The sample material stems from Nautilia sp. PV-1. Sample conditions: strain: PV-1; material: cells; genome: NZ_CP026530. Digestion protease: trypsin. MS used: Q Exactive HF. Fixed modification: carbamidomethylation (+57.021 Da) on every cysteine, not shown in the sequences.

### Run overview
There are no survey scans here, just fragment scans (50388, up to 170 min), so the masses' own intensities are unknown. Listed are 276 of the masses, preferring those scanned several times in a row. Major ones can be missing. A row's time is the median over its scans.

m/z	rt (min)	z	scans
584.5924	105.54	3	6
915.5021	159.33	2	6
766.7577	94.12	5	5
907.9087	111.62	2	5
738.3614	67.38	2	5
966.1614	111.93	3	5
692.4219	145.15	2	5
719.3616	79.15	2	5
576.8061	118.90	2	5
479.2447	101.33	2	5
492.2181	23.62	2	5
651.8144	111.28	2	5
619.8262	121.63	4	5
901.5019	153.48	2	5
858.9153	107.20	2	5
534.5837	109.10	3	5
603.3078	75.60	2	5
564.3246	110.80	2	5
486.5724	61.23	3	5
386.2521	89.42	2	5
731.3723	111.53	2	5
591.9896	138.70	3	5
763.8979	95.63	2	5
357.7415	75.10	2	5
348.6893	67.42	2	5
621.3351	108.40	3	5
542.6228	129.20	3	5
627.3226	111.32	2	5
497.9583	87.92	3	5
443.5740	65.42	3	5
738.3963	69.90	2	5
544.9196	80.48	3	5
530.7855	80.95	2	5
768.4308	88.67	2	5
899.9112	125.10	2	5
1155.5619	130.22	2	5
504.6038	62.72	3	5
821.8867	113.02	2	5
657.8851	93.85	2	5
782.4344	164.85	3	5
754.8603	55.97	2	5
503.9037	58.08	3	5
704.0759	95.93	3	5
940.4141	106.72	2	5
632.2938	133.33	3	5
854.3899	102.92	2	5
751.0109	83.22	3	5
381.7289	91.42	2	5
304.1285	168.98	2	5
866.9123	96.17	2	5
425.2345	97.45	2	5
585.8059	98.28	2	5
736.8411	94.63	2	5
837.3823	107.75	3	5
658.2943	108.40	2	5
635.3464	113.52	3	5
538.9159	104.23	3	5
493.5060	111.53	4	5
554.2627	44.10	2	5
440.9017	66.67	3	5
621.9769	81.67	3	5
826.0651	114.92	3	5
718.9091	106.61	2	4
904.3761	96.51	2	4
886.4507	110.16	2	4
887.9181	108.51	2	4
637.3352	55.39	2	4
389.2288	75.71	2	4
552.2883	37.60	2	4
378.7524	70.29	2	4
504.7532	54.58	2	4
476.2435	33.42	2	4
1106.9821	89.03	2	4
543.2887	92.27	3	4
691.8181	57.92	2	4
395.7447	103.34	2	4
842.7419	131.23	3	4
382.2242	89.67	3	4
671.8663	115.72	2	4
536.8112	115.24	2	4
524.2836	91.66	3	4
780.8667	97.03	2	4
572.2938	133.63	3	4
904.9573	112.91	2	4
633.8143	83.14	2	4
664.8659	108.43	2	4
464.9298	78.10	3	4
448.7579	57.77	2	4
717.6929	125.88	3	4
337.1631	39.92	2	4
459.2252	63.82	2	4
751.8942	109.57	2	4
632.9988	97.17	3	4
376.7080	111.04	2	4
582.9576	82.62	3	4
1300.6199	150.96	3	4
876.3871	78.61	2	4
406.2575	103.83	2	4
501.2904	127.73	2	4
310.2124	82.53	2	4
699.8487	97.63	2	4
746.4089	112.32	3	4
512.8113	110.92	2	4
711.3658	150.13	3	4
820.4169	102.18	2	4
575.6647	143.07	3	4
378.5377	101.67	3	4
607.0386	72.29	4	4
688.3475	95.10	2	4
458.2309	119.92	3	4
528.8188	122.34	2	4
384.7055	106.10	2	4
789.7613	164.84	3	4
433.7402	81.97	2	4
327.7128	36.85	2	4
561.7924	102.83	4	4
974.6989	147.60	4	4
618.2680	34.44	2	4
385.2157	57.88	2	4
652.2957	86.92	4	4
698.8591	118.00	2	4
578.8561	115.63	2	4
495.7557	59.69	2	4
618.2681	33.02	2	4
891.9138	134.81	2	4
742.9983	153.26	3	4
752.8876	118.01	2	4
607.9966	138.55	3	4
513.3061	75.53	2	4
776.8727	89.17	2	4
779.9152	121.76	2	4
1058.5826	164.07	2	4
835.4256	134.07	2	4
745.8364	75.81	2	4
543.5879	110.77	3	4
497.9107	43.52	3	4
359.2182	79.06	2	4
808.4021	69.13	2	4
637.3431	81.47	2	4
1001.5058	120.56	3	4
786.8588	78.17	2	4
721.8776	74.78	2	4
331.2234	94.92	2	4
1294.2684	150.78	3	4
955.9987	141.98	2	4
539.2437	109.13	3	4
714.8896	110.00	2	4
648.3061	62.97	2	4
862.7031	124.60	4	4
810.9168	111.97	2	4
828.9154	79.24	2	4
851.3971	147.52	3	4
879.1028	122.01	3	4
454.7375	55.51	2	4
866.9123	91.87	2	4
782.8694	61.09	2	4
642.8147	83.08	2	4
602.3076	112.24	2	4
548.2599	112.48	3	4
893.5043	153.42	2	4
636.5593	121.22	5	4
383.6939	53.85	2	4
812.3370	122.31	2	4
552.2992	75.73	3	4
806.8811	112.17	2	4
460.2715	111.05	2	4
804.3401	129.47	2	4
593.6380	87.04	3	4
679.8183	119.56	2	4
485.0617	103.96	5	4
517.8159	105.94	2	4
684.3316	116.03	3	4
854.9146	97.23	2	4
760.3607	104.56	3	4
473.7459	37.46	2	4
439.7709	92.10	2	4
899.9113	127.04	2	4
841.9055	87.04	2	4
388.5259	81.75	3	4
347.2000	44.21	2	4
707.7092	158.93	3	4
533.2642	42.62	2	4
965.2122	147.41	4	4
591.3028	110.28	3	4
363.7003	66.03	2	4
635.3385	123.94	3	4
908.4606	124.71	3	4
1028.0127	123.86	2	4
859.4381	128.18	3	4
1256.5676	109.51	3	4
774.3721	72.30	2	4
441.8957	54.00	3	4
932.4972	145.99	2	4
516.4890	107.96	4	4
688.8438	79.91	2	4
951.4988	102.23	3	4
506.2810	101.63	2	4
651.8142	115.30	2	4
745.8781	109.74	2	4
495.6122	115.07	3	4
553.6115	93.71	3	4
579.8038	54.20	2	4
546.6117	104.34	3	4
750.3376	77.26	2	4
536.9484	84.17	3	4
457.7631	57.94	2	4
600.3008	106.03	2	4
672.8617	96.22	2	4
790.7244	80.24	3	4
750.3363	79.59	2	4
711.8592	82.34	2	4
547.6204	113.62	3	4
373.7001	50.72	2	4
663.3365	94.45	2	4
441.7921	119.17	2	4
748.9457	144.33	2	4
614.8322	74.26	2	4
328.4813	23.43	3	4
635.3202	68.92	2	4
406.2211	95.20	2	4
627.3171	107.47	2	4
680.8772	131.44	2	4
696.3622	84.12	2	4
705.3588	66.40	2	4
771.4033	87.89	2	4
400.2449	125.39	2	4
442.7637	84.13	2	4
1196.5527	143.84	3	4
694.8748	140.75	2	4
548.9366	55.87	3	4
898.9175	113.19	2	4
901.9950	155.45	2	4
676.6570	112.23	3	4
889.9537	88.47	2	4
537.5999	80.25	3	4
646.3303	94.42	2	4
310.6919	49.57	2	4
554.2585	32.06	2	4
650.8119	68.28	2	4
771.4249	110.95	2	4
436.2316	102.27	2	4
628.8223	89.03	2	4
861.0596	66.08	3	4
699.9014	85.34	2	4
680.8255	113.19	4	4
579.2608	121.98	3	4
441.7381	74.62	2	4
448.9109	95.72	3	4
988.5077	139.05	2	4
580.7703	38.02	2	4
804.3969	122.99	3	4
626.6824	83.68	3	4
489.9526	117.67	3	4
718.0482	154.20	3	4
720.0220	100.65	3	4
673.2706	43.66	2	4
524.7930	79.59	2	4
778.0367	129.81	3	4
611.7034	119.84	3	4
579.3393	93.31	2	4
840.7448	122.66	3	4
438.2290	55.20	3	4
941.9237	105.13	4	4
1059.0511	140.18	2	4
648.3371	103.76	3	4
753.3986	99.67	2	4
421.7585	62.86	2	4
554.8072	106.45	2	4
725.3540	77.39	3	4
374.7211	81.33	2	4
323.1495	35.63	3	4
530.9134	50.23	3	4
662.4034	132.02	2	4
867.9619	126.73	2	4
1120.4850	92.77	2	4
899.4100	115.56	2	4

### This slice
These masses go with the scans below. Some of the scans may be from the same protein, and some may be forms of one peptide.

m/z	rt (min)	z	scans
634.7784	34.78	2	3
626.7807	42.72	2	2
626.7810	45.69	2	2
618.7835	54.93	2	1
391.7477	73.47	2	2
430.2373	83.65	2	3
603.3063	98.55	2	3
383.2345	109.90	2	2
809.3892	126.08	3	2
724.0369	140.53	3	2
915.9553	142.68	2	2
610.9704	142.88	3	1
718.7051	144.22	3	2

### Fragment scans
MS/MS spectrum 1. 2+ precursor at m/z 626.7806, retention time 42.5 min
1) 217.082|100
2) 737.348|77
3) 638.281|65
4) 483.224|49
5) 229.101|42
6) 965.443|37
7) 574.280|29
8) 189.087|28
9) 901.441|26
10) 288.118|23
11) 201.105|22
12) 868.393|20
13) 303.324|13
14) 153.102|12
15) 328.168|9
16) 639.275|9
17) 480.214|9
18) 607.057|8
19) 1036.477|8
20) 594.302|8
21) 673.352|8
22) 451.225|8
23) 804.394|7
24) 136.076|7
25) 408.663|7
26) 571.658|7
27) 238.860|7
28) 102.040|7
Fragment ions: a2 = 189.087; int(PM-CO) = 201.105; b2 = 217.082; int(PM) = 229.101; b3 = 288.118; int(PMV) = 328.168; y9-CH4SO 2+ = 451.225; y4 = 480.214; y9 2+ = 483.224; y6-CH4SO = 574.280; y6 = 638.281; y7-CH4SO = 673.352; y7 = 737.348; y8-CH4SO = 804.394; y8 = 868.393; y9-CH4SO = 901.441; y9 = 965.443; y10 = 1036.477
Rank 1: SEAPMVGTGM(+15.99)EK [99%]
Protein: DNA-directed RNA polymerase subunit beta (rpoB, B9L7J6, Nautilia profundicola)

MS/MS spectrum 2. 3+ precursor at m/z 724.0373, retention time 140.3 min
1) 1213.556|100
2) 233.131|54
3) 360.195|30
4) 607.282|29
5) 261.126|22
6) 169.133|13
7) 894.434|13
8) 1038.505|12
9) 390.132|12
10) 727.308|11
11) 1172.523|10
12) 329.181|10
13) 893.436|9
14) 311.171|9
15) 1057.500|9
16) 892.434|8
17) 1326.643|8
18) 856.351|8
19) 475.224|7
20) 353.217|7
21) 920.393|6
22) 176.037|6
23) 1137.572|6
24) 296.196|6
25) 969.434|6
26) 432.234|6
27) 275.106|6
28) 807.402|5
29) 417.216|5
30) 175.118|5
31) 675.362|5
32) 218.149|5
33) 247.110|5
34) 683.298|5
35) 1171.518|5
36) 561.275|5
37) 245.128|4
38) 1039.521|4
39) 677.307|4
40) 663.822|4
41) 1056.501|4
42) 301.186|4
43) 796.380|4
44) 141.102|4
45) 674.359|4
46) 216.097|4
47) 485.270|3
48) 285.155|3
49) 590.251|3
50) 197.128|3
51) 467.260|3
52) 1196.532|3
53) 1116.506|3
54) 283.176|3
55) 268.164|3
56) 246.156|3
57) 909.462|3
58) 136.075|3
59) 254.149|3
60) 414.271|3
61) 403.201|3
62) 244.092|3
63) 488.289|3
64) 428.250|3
Fragment ions: y1 = 175.118; b2-CH4SO = 197.128; int(GAS) = 216.097; a2 = 233.131; int(PF) = 245.128; b2 = 261.126; int(GVGA) = 285.155; b3-CH4SO = 296.196; int(GASL) = 329.181; b4-CH4SO = 353.217; b3 = 360.195; b4 = 417.216; y4 = 475.224; y5 = 590.251; y10 2+ = 607.282; y11 2+ = 663.822; y6 = 727.308; y7 = 856.351; y8 = 969.434; y9 = 1116.506; y10-NH3 = 1196.532; y10 = 1213.556; y11 = 1326.643
Rank 1: M(+15.99)IVGVGASLIPFLEHDDANR [99%]
Protein: DNA-directed RNA polymerase subunit beta (rpoB, B9L7J6, Nautilia profundicola)

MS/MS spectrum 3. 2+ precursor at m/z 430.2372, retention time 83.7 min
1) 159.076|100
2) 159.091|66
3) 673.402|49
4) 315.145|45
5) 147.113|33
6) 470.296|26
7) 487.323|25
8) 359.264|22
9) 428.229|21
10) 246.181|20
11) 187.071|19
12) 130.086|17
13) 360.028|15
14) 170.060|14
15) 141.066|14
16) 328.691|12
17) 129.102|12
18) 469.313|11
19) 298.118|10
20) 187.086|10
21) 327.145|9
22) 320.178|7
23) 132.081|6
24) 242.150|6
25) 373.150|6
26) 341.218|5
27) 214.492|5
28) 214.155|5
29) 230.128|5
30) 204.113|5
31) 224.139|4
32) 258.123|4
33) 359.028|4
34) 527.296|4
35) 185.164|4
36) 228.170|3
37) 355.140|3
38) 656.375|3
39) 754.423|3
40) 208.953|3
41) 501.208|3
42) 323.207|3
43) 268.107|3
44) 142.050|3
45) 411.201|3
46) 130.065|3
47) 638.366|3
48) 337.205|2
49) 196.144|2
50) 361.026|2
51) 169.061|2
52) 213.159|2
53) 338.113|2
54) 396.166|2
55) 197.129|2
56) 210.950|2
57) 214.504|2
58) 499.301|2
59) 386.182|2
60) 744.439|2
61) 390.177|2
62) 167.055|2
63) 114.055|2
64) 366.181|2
Fragment ions: y1-H2O = 129.102; y1-NH3 = 130.086; y1 = 147.113; a2 = 159.076; immonium W = 159.091; b2-H2O = 169.061; int(IV-CO) = 185.164; b2 = 187.071; int(IV) = 213.159; int(QI-CO) = 214.155; y2-H2O = 228.170; int(AW-CO) = 230.128; int(QI) = 242.150; y2 = 246.181; int(AW) = 258.123; int(WQ) = 315.145; y5-NH3 2+ = 328.691; y5 2+ = 337.205; int(QIV) = 341.218; b3-H2O = 355.140; y3 = 359.264; b3 = 373.150; int(AWQ) = 386.182; int(WQI) = 428.229; y4-H2O = 469.313; y4-NH3 = 470.296; y4 = 487.323; b4 = 501.208; int(WQIV) = 527.296; y5-NH3 = 656.375; y5 = 673.402; y6 = 744.439
Rank 1: DAWQIVK [99%]
Protein: DNA-directed RNA polymerase subunit beta (rpoB, B9L7J6, Nautilia profundicola)

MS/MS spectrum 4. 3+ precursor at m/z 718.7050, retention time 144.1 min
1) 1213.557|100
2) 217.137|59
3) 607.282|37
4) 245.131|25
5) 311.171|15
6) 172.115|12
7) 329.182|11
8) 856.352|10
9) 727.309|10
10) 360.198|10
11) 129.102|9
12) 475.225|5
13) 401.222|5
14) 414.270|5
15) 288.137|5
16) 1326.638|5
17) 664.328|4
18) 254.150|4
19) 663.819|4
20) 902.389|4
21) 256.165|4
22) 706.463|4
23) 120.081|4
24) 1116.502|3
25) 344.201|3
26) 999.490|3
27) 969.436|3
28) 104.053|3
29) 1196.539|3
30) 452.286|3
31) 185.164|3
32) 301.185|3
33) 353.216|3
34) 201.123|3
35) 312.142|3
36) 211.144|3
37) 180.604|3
Against scan 2, the neutral mass is about 16.00 Da lighter. Recurring here: that scan's y6, y7, y8, y9, y10, y10 2+, y11 and y11 2+. Moved by the same mass: scan 2's b2 to 245.131, b3 to 344.201, b4 to 401.222.
Fragment ions: immonium M = 104.053; immonium F = 120.081; y3 2+ = 180.604; int(SL) = 201.123; int(IP) = 211.144; a2 = 217.137; b2 = 245.131; int(VGV) = 256.165; int(GASL) = 329.182; b3 = 344.201; y3 = 360.198; b4 = 401.222; y4 = 475.225; y10 2+ = 607.282; y11 2+ = 663.819; y6 = 727.309; y7 = 856.352; y8 = 969.436; y9 = 1116.502; y10-NH3 = 1196.539; y10 = 1213.557; y11 = 1326.638
Rank 1: MIVGVGASLIPFLEHDDANR [99%]
Protein: DNA-directed RNA polymerase subunit beta (rpoB, B9L7J6, Nautilia profundicola)

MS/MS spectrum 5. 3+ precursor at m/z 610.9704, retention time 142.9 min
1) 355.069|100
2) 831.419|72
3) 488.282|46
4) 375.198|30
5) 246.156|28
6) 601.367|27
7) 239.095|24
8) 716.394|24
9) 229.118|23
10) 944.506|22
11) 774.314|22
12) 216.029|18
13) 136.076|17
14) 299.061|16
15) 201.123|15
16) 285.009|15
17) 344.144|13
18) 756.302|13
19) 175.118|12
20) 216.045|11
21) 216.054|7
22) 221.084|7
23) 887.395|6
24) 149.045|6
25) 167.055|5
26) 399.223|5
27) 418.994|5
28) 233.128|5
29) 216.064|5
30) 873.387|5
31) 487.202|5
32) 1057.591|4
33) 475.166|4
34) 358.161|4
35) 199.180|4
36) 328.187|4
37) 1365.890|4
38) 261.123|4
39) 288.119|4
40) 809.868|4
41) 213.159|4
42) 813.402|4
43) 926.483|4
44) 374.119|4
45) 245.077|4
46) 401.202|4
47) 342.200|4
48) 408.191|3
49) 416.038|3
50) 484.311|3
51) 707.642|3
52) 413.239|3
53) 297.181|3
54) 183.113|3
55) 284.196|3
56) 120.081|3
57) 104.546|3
Fragment ions: y1 = 175.118; a2 = 201.123; b2 = 229.118; int(DE) = 245.077; y2 = 246.156; int(ETG) = 288.119; int(ILD) = 342.200; int(LDD) = 344.144; b3 = 358.161; int(DEE) = 374.119; y3 = 375.198; int(TGEI) = 401.202; int(GEIL) = 413.239; int(DEET) = 475.166; b4 = 487.202; y4 = 488.282; y5 = 601.367; y6 = 716.394; b7-H2O = 756.302; b7 = 774.314; y7-H2O = 813.402; y7 = 831.419; b8 = 887.395; y8-H2O = 926.483; y8 = 944.506; y9 = 1057.591
Rank 1: IDEETGEILDDLIEAR [99%]
Protein: DNA-directed RNA polymerase subunit beta (rpoB, B9L7J6, Nautilia profundicola)

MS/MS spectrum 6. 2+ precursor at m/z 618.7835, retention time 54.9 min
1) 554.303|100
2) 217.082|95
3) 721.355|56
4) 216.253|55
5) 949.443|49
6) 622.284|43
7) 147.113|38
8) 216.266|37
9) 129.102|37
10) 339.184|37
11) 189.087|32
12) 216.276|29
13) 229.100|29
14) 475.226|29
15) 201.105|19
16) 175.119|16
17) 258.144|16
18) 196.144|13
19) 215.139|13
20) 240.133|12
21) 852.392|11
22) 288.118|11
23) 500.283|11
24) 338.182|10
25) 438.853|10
Compared with scan 1, this peptide measures about 15.99 Da lighter. Shared peaks include scan 1's b2 and b3. Shifted by that mass, divided by the ion's charge: scan 1's y6 to 622.284, y7 to 721.355, y8 to 852.392, y9 to 949.443, y9 2+ to 475.226.
Fragment ions: y1-H2O = 129.102; y1 = 147.113; a2 = 189.087; int(PM-CO) = 201.105; b2 = 217.082; int(PM) = 229.100; y2-H2O = 258.144; b3 = 288.118; y9 2+ = 475.226; y6 = 622.284; y7 = 721.355; y8 = 852.392; y9 = 949.443
Rank 1: SEAPMVGTGMEK [99%]
Protein: DNA-directed RNA polymerase subunit beta (rpoB, B9L7J6, Nautilia profundicola)

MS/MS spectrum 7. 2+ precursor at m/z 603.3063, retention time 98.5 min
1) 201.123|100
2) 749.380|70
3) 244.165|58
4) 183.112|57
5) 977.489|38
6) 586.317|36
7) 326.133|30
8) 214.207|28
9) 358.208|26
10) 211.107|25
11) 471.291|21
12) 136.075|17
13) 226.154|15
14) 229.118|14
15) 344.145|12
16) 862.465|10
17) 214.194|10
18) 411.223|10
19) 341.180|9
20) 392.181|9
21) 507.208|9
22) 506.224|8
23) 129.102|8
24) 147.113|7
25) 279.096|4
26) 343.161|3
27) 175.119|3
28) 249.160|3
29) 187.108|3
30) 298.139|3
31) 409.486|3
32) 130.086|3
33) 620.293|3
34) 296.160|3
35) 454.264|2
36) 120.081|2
Fragment ions: y1-H2O = 129.102; y1-NH3 = 130.086; immonium Y = 136.075; y1 = 147.113; a2 = 201.123; b2-H2O = 211.107; y2-H2O = 226.154; b2 = 229.118; y2 = 244.165; int(YD) = 279.096; b3-H2O = 326.133; y3-NH3 = 341.180; int(DLN) = 343.161; b3 = 344.145; y3 = 358.208; int(DLY) = 392.181; y4-NH3 = 454.264; y4 = 471.291; int(YDLN) = 506.224; int(DLYD) = 507.208; y5 = 586.317; b5 = 620.293; y6 = 749.380; y7 = 862.465; y8 = 977.489
Rank 1: EVDLYDLNPK [99%]
Protein: DNA-directed RNA polymerase subunit beta (rpoB, B9L7J6, Nautilia profundicola)

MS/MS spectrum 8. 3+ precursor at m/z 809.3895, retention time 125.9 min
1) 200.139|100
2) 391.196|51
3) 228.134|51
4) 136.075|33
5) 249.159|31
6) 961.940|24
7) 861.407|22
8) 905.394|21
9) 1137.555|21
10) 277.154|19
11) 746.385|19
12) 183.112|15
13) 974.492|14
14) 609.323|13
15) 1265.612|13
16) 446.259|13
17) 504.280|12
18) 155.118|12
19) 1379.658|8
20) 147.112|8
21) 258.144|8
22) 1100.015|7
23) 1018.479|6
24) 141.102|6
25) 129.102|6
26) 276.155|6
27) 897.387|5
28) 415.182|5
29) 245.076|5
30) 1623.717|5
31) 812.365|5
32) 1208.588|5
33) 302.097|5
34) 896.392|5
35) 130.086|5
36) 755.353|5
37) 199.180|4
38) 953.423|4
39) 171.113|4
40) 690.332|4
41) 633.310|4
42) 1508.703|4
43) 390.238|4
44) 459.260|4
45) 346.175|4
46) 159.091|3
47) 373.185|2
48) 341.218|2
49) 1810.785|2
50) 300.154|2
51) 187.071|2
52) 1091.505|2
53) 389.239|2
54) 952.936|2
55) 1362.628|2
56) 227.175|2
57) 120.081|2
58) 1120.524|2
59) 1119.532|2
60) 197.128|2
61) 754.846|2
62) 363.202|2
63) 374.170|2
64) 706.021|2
Fragment ions: y1-H2O = 129.102; y1-NH3 = 130.086; immonium Y = 136.075; y1 = 147.112; int(LG) = 171.113; int(GE) = 187.071; int(IL-CO) = 199.180; a2 = 200.139; int(IL) = 227.175; b2 = 228.134; int(ED) = 245.076; int(IY-CO) = 249.159; y2-H2O = 258.144; y2 = 276.155; int(IY) = 277.154; int(LGE) = 300.154; int(GED) = 302.097; a3 = 363.202; b3-H2O = 373.185; b3-NH3 = 374.170; y3 = 389.239; int(IYI) = 390.238; b3 = 391.196; int(LGED) = 415.182; y4 = 446.259; b4 = 504.280; y5 = 609.323; y11 2+ = 633.310; y12 2+ = 690.332; y6 = 746.385; y13 2+ = 754.846; y14 2+ = 812.365; y7 = 861.407; y16-H2O 2+ = 896.392; y16 2+ = 905.394; y17-H2O 2+ = 952.936; y17-NH3 2+ = 953.423; y17 2+ = 961.940; y8 = 974.492; y18 2+ = 1018.479; y19-NH3 2+ = 1091.505; y19 2+ = 1100.015; y9-NH3 = 1120.524; y9 = 1137.555; y10 = 1208.588; y11 = 1265.612; y12-NH3 = 1362.628; y12 = 1379.658; y13 = 1508.703; y14 = 1623.717
Rank 1: NIYILGEDENGAYIDHYGLEK [99%]
Protein: DNA-directed RNA polymerase subunit beta (rpoB, B9L7J6, Nautilia profundicola)

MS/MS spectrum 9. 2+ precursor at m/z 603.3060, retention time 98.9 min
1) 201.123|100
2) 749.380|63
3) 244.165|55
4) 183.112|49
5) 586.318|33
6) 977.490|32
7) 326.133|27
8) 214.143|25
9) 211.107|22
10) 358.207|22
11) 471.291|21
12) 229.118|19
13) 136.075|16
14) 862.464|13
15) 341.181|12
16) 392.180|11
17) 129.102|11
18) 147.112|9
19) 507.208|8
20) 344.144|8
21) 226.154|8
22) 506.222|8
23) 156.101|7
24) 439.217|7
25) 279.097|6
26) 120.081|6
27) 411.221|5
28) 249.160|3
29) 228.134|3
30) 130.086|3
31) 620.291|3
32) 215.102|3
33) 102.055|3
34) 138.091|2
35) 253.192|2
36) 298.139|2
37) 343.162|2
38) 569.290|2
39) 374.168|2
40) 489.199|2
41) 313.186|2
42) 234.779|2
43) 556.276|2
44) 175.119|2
Same precursor as scan 7 and at about the same time. The peaks in common include scan 7's y1, y2, y3, y4, y5, y6, y7 and y8.
Fragment ions: a1 = 102.055; y1-H2O = 129.102; y1-NH3 = 130.086; immonium Y = 136.075; y1 = 147.112; a2 = 201.123; b2-H2O = 211.107; int(VD) = 215.102; y2-H2O = 226.154; int(LN) = 228.134; b2 = 229.118; y2 = 244.165; int(YD) = 279.097; b3-H2O = 326.133; y3-NH3 = 341.181; int(DLN) = 343.162; b3 = 344.144; y3 = 358.207; int(DLY) = 392.180; b4-H2O = 439.217; y4 = 471.291; int(YDLN) = 506.222; int(DLYD) = 507.208; y5-NH3 = 569.290; y5 = 586.318; b5 = 620.291; y6 = 749.380; y7 = 862.464; y8 = 977.490
Rank 1: EVDLYDLNPK [99%]
Protein: DNA-directed RNA polymerase subunit beta (rpoB, B9L7J6, Nautilia profundicola)

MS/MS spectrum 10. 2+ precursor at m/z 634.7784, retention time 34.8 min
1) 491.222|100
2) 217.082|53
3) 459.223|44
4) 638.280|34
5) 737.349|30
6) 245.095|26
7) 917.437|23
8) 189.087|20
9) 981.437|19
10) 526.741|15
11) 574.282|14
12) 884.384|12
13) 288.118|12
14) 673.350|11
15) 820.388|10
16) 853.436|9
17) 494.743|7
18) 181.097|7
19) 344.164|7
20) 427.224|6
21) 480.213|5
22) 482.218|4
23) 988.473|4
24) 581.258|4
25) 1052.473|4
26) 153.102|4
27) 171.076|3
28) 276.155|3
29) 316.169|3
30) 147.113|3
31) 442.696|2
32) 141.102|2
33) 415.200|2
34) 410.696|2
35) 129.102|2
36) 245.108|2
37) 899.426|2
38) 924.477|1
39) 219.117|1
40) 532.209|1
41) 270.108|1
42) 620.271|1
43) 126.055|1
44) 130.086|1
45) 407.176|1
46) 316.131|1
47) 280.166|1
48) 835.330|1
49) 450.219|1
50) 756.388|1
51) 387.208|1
Against scan 1, the neutral mass is about 16.00 Da heavier. Shared peaks include that scan's b2, b3, y4, y6 and y7. Moved by the same mass, divided by the ion's charge: that scan's y8 to 884.384, y9 to 981.437, y9 2+ to 491.222, y10 to 1052.473.
Fragment ions: y1-H2O = 129.102; y1-NH3 = 130.086; y1 = 147.113; a2 = 189.087; b2 = 217.082; int(PM(+15.99)) = 245.095; b3-H2O = 270.108; y2 = 276.155; b3 = 288.118; int(APM(+15.99)) = 316.131; int(PM(+15.99)V) = 344.164; y8-CH4SO 2+ = 410.696; int(APM(+15.99)V) = 415.200; y8 2+ = 442.696; y9-CH4SO 2+ = 459.223; y4 = 480.213; y9-H2O 2+ = 482.218; y9 2+ = 491.222; y10-CH4SO 2+ = 494.743; y10 2+ = 526.741; b5 = 532.209; y6-CH4SO = 574.282; y5 = 581.258; y6-H2O = 620.271; y6 = 638.280; y7-CH4SO = 673.350; y7 = 737.349; y8-CH4SO = 820.388; y8 = 884.384; y9-CH4SO = 917.437; y9 = 981.437; y10-CH4SO = 988.473; y10 = 1052.473
Rank 1: SEAPM(+15.99)VGTGM(+15.99)EK [99%]
Protein: DNA-directed RNA polymerase subunit beta (rpoB, B9L7J6, Nautilia profundicola)

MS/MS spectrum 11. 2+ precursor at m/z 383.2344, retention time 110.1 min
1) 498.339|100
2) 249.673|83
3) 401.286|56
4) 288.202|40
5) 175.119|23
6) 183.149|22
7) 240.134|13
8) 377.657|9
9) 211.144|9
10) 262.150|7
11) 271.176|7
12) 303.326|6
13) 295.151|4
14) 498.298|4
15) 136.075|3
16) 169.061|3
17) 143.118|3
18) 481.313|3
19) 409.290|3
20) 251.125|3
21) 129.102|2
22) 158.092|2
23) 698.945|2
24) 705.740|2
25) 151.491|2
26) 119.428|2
Fragment ions: y1-NH3 = 158.092; b2 = 169.061; y1 = 175.119; int(PL-CO) = 183.149; int(PL) = 211.144; a3 = 240.134; y4 2+ = 249.673; y2-NH3 = 271.176; y2 = 288.202; y3 = 401.286; y4-NH3 = 481.313; y4 = 498.339
Rank 1: (-17.03)-QGVPLLR [99%]
Protein: DNA-directed RNA polymerase subunit beta (rpoB, B9L7J6, Nautilia profundicola)

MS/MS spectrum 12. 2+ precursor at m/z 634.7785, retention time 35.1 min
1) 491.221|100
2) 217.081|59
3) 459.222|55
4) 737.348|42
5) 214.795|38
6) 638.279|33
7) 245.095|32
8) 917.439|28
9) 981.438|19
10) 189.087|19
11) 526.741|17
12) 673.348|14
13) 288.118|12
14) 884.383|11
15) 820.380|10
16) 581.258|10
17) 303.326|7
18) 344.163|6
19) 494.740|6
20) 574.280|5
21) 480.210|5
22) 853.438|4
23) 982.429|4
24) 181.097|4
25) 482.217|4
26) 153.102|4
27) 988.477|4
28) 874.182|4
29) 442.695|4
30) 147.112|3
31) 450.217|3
The same precursor as scan 10 and at about the same time. Recurring here: scan 10's y5, y6, y7, y8, y8 2+, y9, y9 2+ and y10 2+.
Fragment ions: y1 = 147.112; a2 = 189.087; b2 = 217.081; int(PM(+15.99)) = 245.095; b3 = 288.118; int(PM(+15.99)V) = 344.163; y8 2+ = 442.695; y9-CH4SO 2+ = 459.222; y4 = 480.210; y9-H2O 2+ = 482.217; y9 2+ = 491.221; y10-CH4SO 2+ = 494.740; y10 2+ = 526.741; y6-CH4SO = 574.280; y5 = 581.258; y6 = 638.279; y7-CH4SO = 673.348; y7 = 737.348; y8-CH4SO = 820.380; y8 = 884.383; y9-CH4SO = 917.439; y9 = 981.438; y10-CH4SO = 988.477
Rank 1: SEAPM(+15.99)VGTGM(+15.99)EK [99%]
Protein: DNA-directed RNA polymerase subunit beta (rpoB, B9L7J6, Nautilia profundicola)

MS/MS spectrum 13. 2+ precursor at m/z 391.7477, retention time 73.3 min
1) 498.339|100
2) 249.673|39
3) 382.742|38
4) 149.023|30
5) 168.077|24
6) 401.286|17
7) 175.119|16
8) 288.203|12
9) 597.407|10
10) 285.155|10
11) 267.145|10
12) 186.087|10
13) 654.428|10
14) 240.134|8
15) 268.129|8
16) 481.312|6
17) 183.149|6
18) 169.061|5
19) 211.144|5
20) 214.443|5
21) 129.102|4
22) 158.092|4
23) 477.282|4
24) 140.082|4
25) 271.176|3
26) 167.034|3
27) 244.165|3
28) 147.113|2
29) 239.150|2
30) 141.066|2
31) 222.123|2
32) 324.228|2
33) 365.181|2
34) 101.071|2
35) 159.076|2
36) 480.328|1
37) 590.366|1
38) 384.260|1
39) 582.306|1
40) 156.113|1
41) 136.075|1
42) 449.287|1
Compared with scan 11, the neutral mass is about 17.03 Da heavier. Shared peaks include that scan's y1, y2, y3, y4 and y4 2+. Moved by the same mass: that scan's b2 to 186.087.
Fragment ions: a1 = 101.071; a2 = 158.092; b2-H2O = 168.077; b2-NH3 = 169.061; y1 = 175.119; int(PL-CO) = 183.149; b2 = 186.087; int(PL) = 211.144; y4 2+ = 249.673; b3-H2O = 267.145; b3-NH3 = 268.129; y2-NH3 = 271.176; b3 = 285.155; y2 = 288.203; int(PLL) = 324.228; b4-NH3 = 365.181; prec-H2O 2+ = 382.742; y3-NH3 = 384.260; y3 = 401.286; b5-H2O = 477.282; y4-H2O = 480.328; y4-NH3 = 481.312; y4 = 498.339; b6-H2O = 590.366; y5 = 597.407; y6 = 654.428
Rank 1: QGVPLLR [99%]
Protein: DNA-directed RNA polymerase subunit beta (rpoB, B9L7J6, Nautilia profundicola)

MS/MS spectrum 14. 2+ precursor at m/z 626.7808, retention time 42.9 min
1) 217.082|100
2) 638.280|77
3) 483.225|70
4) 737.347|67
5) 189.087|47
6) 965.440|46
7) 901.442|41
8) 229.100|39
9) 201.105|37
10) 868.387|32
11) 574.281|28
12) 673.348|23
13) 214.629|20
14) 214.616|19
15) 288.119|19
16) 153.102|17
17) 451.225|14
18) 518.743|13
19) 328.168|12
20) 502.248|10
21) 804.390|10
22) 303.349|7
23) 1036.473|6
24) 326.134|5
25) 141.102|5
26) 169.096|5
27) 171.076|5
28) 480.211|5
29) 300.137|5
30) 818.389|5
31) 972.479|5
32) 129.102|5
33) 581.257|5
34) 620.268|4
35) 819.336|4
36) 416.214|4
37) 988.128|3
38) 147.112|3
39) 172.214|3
The same precursor as scan 1 and at about the same time. Recurring here: scan 1's b3, y4, y6, y7, y8, y9, y9 2+ and y10.
Fragment ions: y1-H2O = 129.102; int(AP-CO) = 141.102; y1 = 147.112; int(AP) = 169.096; a2 = 189.087; int(PM-CO) = 201.105; b2 = 217.082; int(PM) = 229.100; b3 = 288.119; int(APM) = 300.137; int(PMV) = 328.168; y4-CH4SO = 416.214; y9-CH4SO 2+ = 451.225; y4 = 480.211; y9 2+ = 483.225; y10 2+ = 518.743; y6-CH4SO = 574.281; y5 = 581.257; y6-H2O = 620.268; y6 = 638.280; y7-CH4SO = 673.348; y7 = 737.347; y8-CH4SO = 804.390; y8 = 868.387; y9-CH4SO = 901.442; y9 = 965.440; y10-CH4SO = 972.479; y10 = 1036.473
Rank 1: SEAPMVGTGM(+15.99)EK [99%]
Protein: DNA-directed RNA polymerase subunit beta (rpoB, B9L7J6, Nautilia profundicola)

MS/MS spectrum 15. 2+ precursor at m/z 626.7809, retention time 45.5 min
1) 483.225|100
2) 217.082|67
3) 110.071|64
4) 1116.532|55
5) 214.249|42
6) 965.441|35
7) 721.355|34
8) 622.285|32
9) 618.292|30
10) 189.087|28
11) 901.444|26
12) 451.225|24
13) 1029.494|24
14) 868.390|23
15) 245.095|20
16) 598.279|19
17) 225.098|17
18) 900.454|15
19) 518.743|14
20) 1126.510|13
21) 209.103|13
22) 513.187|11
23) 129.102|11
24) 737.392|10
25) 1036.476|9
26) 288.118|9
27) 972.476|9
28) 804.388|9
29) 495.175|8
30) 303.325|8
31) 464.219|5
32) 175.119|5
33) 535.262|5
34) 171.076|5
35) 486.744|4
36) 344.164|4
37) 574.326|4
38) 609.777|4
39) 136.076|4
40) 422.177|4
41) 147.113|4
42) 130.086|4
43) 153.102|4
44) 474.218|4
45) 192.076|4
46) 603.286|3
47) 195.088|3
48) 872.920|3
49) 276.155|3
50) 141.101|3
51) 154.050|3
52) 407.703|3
The same precursor as scan 14, but 3 min later. A modification may sit on another residue here, which would move the fragments between the two sites. Shared peaks include that scan's b2, b3, y1, y8, y9, y9 2+, y10 and y10 2+.
Fragment ions: y1-H2O = 129.102; y1-NH3 = 130.086; y1 = 147.113; a2 = 189.087; b2 = 217.082; int(PM(+15.99)) = 245.095; y2 = 276.155; b3 = 288.118; int(PM(+15.99)V) = 344.164; y9-CH4SO 2+ = 451.225; y4 = 464.219; y9-H2O 2+ = 474.218; y9 2+ = 483.225; y10-CH4SO 2+ = 486.744; y10 2+ = 518.743; y6 = 622.285; y7 = 721.355; y8-CH4SO = 804.388; y8 = 868.390; y9-CH4SO = 901.444; y9 = 965.441; y10-CH4SO = 972.476; y10 = 1036.476
Rank 1: SEAPM(+15.99)VGTGMEK [99%]
Protein: DNA-directed RNA polymerase subunit beta (rpoB, B9L7J6, Nautilia profundicola)
Likely interfering peptide: HSEYYLQSAR, 2+, precursor 627.30. Ions: y1 = 175.119; b2 = 225.098; y5 = 574.326; y6 = 737.392; y7 = 900.454; y8 = 1029.494; y9 = 1116.532

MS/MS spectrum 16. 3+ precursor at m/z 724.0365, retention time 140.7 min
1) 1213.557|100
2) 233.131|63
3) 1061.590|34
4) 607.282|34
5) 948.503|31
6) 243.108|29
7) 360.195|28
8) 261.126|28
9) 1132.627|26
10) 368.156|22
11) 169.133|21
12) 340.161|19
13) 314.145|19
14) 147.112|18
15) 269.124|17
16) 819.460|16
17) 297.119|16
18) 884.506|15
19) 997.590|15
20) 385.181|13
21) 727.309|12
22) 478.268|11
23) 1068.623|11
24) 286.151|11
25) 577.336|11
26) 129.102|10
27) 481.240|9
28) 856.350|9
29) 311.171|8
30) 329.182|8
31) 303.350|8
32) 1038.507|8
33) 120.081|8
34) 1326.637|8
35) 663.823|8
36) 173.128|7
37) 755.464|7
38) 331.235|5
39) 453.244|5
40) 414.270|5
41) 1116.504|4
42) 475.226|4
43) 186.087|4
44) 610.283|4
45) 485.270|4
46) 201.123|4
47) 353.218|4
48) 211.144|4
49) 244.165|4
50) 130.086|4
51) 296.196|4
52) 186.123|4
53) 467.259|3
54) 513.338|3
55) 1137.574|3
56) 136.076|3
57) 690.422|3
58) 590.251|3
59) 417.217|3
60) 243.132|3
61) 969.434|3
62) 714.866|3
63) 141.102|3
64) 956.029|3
Same precursor as scan 2 and at about the same time. Shared peaks include scan 2's y6, y7, y8, y9, y10, y10 2+, y11 and y11 2+.
Fragment ions: immonium F = 120.081; a2 = 233.131; b2 = 261.126; b3-CH4SO = 296.196; int(GASL) = 329.182; b4-CH4SO = 353.218; b3 = 360.195; b4 = 417.217; y4 = 475.226; y5 = 590.251; y10 2+ = 607.282; y11 2+ = 663.823; y6 = 727.309; y7 = 856.350; y8 = 969.434; y9 = 1116.504; y10 = 1213.557; y11 = 1326.637
Rank 1: M(+15.99)IVGVGASLIPFLEHDDANR [99%]
Protein: DNA-directed RNA polymerase subunit beta (rpoB, B9L7J6, Nautilia profundicola)

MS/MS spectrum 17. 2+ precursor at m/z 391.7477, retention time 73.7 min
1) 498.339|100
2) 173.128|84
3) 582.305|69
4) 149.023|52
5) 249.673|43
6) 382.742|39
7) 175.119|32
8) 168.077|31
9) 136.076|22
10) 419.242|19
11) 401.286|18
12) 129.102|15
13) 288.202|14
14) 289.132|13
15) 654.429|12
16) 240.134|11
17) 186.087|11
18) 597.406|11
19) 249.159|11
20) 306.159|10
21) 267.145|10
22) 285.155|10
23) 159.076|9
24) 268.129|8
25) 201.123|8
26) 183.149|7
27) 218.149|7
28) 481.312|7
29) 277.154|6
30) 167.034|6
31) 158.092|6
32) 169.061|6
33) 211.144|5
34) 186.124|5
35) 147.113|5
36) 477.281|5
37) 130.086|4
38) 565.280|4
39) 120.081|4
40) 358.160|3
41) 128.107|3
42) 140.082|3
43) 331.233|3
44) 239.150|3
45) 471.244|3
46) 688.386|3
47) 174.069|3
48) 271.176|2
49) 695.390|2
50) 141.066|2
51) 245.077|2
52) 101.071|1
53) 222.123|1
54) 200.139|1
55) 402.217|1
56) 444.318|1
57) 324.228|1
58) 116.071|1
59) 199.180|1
Same precursor as scan 13 and at about the same time. Shared peaks include that scan's b3, y1, y2, y3, y4, y4 2+, y5 and y6.
Fragment ions: a1 = 101.071; a2 = 158.092; b2-H2O = 168.077; b2-NH3 = 169.061; y1 = 175.119; int(PL-CO) = 183.149; b2 = 186.087; int(PL) = 211.144; y4 2+ = 249.673; b3-H2O = 267.145; b3-NH3 = 268.129; y2-NH3 = 271.176; b3 = 285.155; y2 = 288.202; int(PLL) = 324.228; prec-H2O 2+ = 382.742; y3 = 401.286; b5-H2O = 477.281; y4-NH3 = 481.312; y4 = 498.339; y5 = 597.406; y6 = 654.429
Rank 1: QGVPLLR [99%]
Protein: DNA-directed RNA polymerase subunit beta (rpoB, B9L7J6, Nautilia profundicola)

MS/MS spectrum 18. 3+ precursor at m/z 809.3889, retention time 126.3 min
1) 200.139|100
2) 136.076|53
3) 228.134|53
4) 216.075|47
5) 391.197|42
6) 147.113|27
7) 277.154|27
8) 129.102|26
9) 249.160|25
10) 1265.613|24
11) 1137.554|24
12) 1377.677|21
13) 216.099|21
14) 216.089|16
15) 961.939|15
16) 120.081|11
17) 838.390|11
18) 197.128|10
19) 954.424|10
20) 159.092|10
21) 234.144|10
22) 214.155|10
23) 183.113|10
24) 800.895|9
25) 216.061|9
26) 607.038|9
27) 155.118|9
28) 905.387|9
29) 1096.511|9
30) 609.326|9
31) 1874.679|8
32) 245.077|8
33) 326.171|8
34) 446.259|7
Same precursor as scan 8 and at about the same time. The peaks in common include scan 8's b2, b3, y1, y4, y5, y9, y11 and y17 2+.
Fragment ions: y1-H2O = 129.102; immonium Y = 136.076; y1 = 147.113; a2 = 200.139; b2 = 228.134; int(ED) = 245.077; int(IY-CO) = 249.160; int(IY) = 277.154; b3 = 391.197; y4 = 446.259; y5 = 609.326; y17 2+ = 961.939; y9 = 1137.554; y11 = 1265.613
Rank 1: NIYILGEDENGAYIDHYGLEK [90%]
Protein: DNA-directed RNA polymerase subunit beta (rpoB, B9L7J6, Nautilia profundicola)

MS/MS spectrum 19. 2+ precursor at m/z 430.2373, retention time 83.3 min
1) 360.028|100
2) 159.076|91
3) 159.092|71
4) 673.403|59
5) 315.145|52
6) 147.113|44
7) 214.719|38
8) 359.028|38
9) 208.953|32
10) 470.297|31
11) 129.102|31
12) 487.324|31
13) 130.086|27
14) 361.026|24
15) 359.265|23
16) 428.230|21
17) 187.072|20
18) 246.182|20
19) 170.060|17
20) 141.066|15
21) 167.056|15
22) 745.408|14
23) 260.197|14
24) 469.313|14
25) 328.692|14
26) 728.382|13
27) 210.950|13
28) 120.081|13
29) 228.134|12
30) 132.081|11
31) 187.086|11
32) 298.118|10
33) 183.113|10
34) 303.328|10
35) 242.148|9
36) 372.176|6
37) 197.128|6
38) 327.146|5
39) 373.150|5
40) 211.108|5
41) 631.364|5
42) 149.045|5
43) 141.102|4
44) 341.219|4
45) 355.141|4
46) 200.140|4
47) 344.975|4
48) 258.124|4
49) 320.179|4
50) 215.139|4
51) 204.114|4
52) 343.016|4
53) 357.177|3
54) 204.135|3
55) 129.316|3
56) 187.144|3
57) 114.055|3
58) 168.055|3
Same precursor as scan 3 and at about the same time. The peaks in common include that scan's b2, b3, y1, y2, y3, y4 and y5.
Fragment ions: y1-H2O = 129.102; y1-NH3 = 130.086; y1 = 147.113; a2 = 159.076; immonium W = 159.092; b2 = 187.072; int(QI) = 242.148; y2 = 246.182; int(AW) = 258.124; int(WQ) = 315.145; y5-NH3 2+ = 328.692; int(QIV) = 341.219; b3-H2O = 355.141; y3 = 359.265; b3 = 373.150; int(WQI) = 428.230; y4-H2O = 469.313; y4-NH3 = 470.297; y4 = 487.324; y5 = 673.403
Rank 1: DAWQIVK [98%]
Protein: DNA-directed RNA polymerase subunit beta (rpoB, B9L7J6, Nautilia profundicola)

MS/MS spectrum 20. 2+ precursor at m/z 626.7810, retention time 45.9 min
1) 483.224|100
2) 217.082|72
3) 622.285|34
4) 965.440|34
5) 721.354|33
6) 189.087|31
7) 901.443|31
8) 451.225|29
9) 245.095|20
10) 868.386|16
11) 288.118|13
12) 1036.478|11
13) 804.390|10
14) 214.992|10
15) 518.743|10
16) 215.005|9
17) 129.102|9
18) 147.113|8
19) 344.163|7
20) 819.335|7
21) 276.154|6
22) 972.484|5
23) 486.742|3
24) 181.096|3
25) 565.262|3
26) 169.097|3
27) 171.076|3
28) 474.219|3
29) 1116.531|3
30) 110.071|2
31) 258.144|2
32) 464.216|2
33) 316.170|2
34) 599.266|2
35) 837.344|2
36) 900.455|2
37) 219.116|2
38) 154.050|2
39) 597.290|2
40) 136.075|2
Same precursor as scan 15 and at about the same time. The peaks in common include that scan's y4, y6, y7, y8, y9, y9 2+, y10 and y10 2+.
Fragment ions: y1-H2O = 129.102; y1 = 147.113; int(AP) = 169.097; a2 = 189.087; b2 = 217.082; int(PM(+15.99)) = 245.095; y2-H2O = 258.144; y2 = 276.154; b3 = 288.118; int(PM(+15.99)V) = 344.163; y9-CH4SO 2+ = 451.225; y4 = 464.216; y9-H2O 2+ = 474.219; y9 2+ = 483.224; y10-CH4SO 2+ = 486.742; y10 2+ = 518.743; y5 = 565.262; y6 = 622.285; y7 = 721.354; y8-CH4SO = 804.390; y8 = 868.386; y9-CH4SO = 901.443; y9 = 965.440; y10-CH4SO = 972.484; y10 = 1036.478
Rank 1: SEAPM(+15.99)VGTGMEK [99%]
Protein: DNA-directed RNA polymerase subunit beta (rpoB, B9L7J6, Nautilia profundicola)

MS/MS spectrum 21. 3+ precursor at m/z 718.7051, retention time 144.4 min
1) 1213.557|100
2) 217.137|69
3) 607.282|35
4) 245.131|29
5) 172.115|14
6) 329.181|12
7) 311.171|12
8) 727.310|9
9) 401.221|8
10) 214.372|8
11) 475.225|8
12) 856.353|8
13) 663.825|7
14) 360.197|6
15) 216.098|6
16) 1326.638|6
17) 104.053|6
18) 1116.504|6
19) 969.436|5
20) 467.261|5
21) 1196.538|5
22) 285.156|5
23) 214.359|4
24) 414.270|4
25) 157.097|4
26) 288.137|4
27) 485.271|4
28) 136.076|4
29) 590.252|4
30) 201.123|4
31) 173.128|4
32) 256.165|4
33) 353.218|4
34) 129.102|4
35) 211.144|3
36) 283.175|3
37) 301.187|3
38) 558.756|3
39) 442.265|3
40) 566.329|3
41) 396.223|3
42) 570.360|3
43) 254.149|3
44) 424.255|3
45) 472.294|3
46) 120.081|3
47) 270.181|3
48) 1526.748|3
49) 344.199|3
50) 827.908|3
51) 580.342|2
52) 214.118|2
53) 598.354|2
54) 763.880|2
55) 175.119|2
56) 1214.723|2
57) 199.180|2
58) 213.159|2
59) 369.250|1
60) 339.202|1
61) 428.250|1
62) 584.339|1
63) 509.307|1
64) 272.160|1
Same precursor as scan 4 and at about the same time. The peaks in common include scan 4's y6, y7, y8, y9, y10, y10 2+, y11 and y11 2+.
Fragment ions: immonium M = 104.053; immonium F = 120.081; int(VG-CO) = 129.102; int(VG) = 157.097; int(SL-CO) = 173.128; y1 = 175.119; int(SL) = 201.123; int(IP) = 211.144; int(IV) = 213.159; int(GVG) = 214.118; int(GAS) = 216.098; a2 = 217.137; b2 = 245.131; int(ASL-H2O) = 254.149; int(VGV) = 256.165; int(IVG) = 270.181; int(ASL) = 272.160; int(GVGA) = 285.156; int(GASL) = 329.181; b3 = 344.199; y3 = 360.197; int(IVGV) = 369.250; b4 = 401.221; y4 = 475.225; y9 2+ = 558.756; y5 = 590.252; y10 2+ = 607.282; y11 2+ = 663.825; y6 = 727.310; y13 2+ = 763.880; y15 2+ = 827.908; y7 = 856.353; y8 = 969.436; y9 = 1116.504; y10-NH3 = 1196.538; y10 = 1213.557; y11 = 1326.638; y13 = 1526.748
Rank 1: MIVGVGASLIPFLEHDDANR [99%]
Protein: DNA-directed RNA polymerase subunit beta (rpoB, B9L7J6, Nautilia profundicola)

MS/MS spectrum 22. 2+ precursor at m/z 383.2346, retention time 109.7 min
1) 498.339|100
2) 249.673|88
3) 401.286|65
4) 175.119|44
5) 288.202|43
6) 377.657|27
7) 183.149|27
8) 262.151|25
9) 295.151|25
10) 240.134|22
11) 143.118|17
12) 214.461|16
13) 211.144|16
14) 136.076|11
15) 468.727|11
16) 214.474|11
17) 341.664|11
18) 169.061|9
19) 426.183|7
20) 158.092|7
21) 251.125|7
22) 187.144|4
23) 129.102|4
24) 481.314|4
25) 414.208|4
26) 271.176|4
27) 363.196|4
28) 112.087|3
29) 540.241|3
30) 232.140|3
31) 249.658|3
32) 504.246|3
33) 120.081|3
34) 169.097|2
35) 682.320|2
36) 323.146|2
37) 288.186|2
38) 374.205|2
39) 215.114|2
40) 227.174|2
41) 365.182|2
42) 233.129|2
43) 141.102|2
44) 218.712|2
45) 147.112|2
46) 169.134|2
The same precursor as scan 11 and at about the same time. The peaks in common include scan 11's b2, y1, y2, y3, y4 and y4 2+.
Fragment ions: immonium R-NH3 = 112.087; y1-NH3 = 158.092; b2 = 169.061; y1 = 175.119; int(PL-CO) = 183.149; int(PL) = 211.144; int(LL) = 227.174; a3 = 240.134; y4 2+ = 249.673; y2-NH3 = 271.176; y2 = 288.202; b4 = 365.182; y3 = 401.286; y4-NH3 = 481.314; y4 = 498.339
Rank 1: (-17.03)-QGVPLLR [99%]
Protein: DNA-directed RNA polymerase subunit beta (rpoB, B9L7J6, Nautilia profundicola)

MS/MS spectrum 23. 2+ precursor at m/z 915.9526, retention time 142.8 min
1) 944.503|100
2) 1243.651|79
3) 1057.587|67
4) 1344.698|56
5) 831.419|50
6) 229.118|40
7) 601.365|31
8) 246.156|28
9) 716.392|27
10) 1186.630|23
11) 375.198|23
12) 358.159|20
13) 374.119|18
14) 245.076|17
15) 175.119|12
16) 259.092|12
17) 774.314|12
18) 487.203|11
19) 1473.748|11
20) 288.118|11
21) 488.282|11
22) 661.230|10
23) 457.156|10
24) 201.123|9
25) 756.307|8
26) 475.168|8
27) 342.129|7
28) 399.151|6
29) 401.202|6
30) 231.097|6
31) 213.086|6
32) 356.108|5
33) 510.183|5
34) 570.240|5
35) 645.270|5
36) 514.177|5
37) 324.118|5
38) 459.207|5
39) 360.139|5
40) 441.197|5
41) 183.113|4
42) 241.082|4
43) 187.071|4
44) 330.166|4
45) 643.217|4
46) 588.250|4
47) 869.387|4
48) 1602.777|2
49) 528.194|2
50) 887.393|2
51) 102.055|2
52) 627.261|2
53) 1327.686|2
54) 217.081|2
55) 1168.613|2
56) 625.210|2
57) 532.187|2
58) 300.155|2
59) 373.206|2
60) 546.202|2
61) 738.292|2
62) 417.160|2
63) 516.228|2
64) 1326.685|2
The same neutral mass as scan 5, in a different charge state and at about the same time. Recurring here: that scan's y2, y3, y4, y5, y6, y7, y8 and y9.
Fragment ions: immonium E = 102.055; y1 = 175.119; int(GE) = 187.071; a2 = 201.123; int(ET-H2O) = 213.086; int(DE-CO) = 217.081; b2 = 229.118; int(ET) = 231.097; int(EE-H2O) = 241.082; int(DE) = 245.076; y2 = 246.156; int(EE) = 259.092; int(ETG) = 288.118; int(GEI) = 300.155; a3 = 330.166; int(EET-H2O) = 342.129; int(DEE-H2O) = 356.108; b3 = 358.159; int(EET) = 360.139; int(DEE) = 374.119; y3 = 375.198; int(TGEI) = 401.202; int(EETG) = 417.160; a4 = 459.207; int(DEET) = 475.168; b4 = 487.203; y4 = 488.282; b5-H2O = 570.240; b5 = 588.250; y5 = 601.365; b6-H2O = 627.261; b6 = 645.270; y6 = 716.392; b7-H2O = 756.307; b7 = 774.314; y7 = 831.419; b8-H2O = 869.387; b8 = 887.393; y8 = 944.503; y9 = 1057.587; y10-H2O = 1168.613; y10 = 1186.630; y11 = 1243.651; y12-H2O = 1326.685; y12-H2O iso1 = 1327.686; y12 = 1344.698; y13 = 1473.748; y14 = 1602.777
Rank 1: IDEETGEILDDLIEAR [99%]
Protein: DNA-directed RNA polymerase subunit beta (rpoB, B9L7J6, Nautilia profundicola)

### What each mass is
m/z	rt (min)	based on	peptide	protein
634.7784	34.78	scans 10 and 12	SEAPM(+15.99)VGTGM(+15.99)EK	rpoB
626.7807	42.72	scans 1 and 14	SEAPMVGTGM(+15.99)EK	rpoB
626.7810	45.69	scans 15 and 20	SEAPM(+15.99)VGTGMEK	rpoB
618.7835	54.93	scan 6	SEAPMVGTGMEK	rpoB
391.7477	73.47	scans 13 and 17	QGVPLLR	rpoB
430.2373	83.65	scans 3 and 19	DAWQIVK	rpoB
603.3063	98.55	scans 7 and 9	EVDLYDLNPK	rpoB
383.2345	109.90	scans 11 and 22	(-17.03)-QGVPLLR	rpoB
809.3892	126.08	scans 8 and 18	NIYILGEDENGAYIDHYGLEK	rpoB
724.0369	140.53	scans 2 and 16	M(+15.99)IVGVGASLIPFLEHDDANR	rpoB
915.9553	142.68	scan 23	IDEETGEILDDLIEAR	rpoB
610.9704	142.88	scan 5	IDEETGEILDDLIEAR	rpoB
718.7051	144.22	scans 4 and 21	MIVGVGASLIPFLEHDDANR	rpoB

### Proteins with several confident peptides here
- Scans 1, 2, 3, 4, 5, 6, 7, 8, 9, 10, 11, 12, 13, 14, 15, 16, 17, 18, 19, 20, 21, 22 and 23: 7 peptides of DNA-directed RNA polymerase subunit beta (rpoB, B9L7J6, Nautilia profundicola). These scans cover residues 635-650, 662-691, 701-719, 724-730 and 744-764 of its 1379 residues.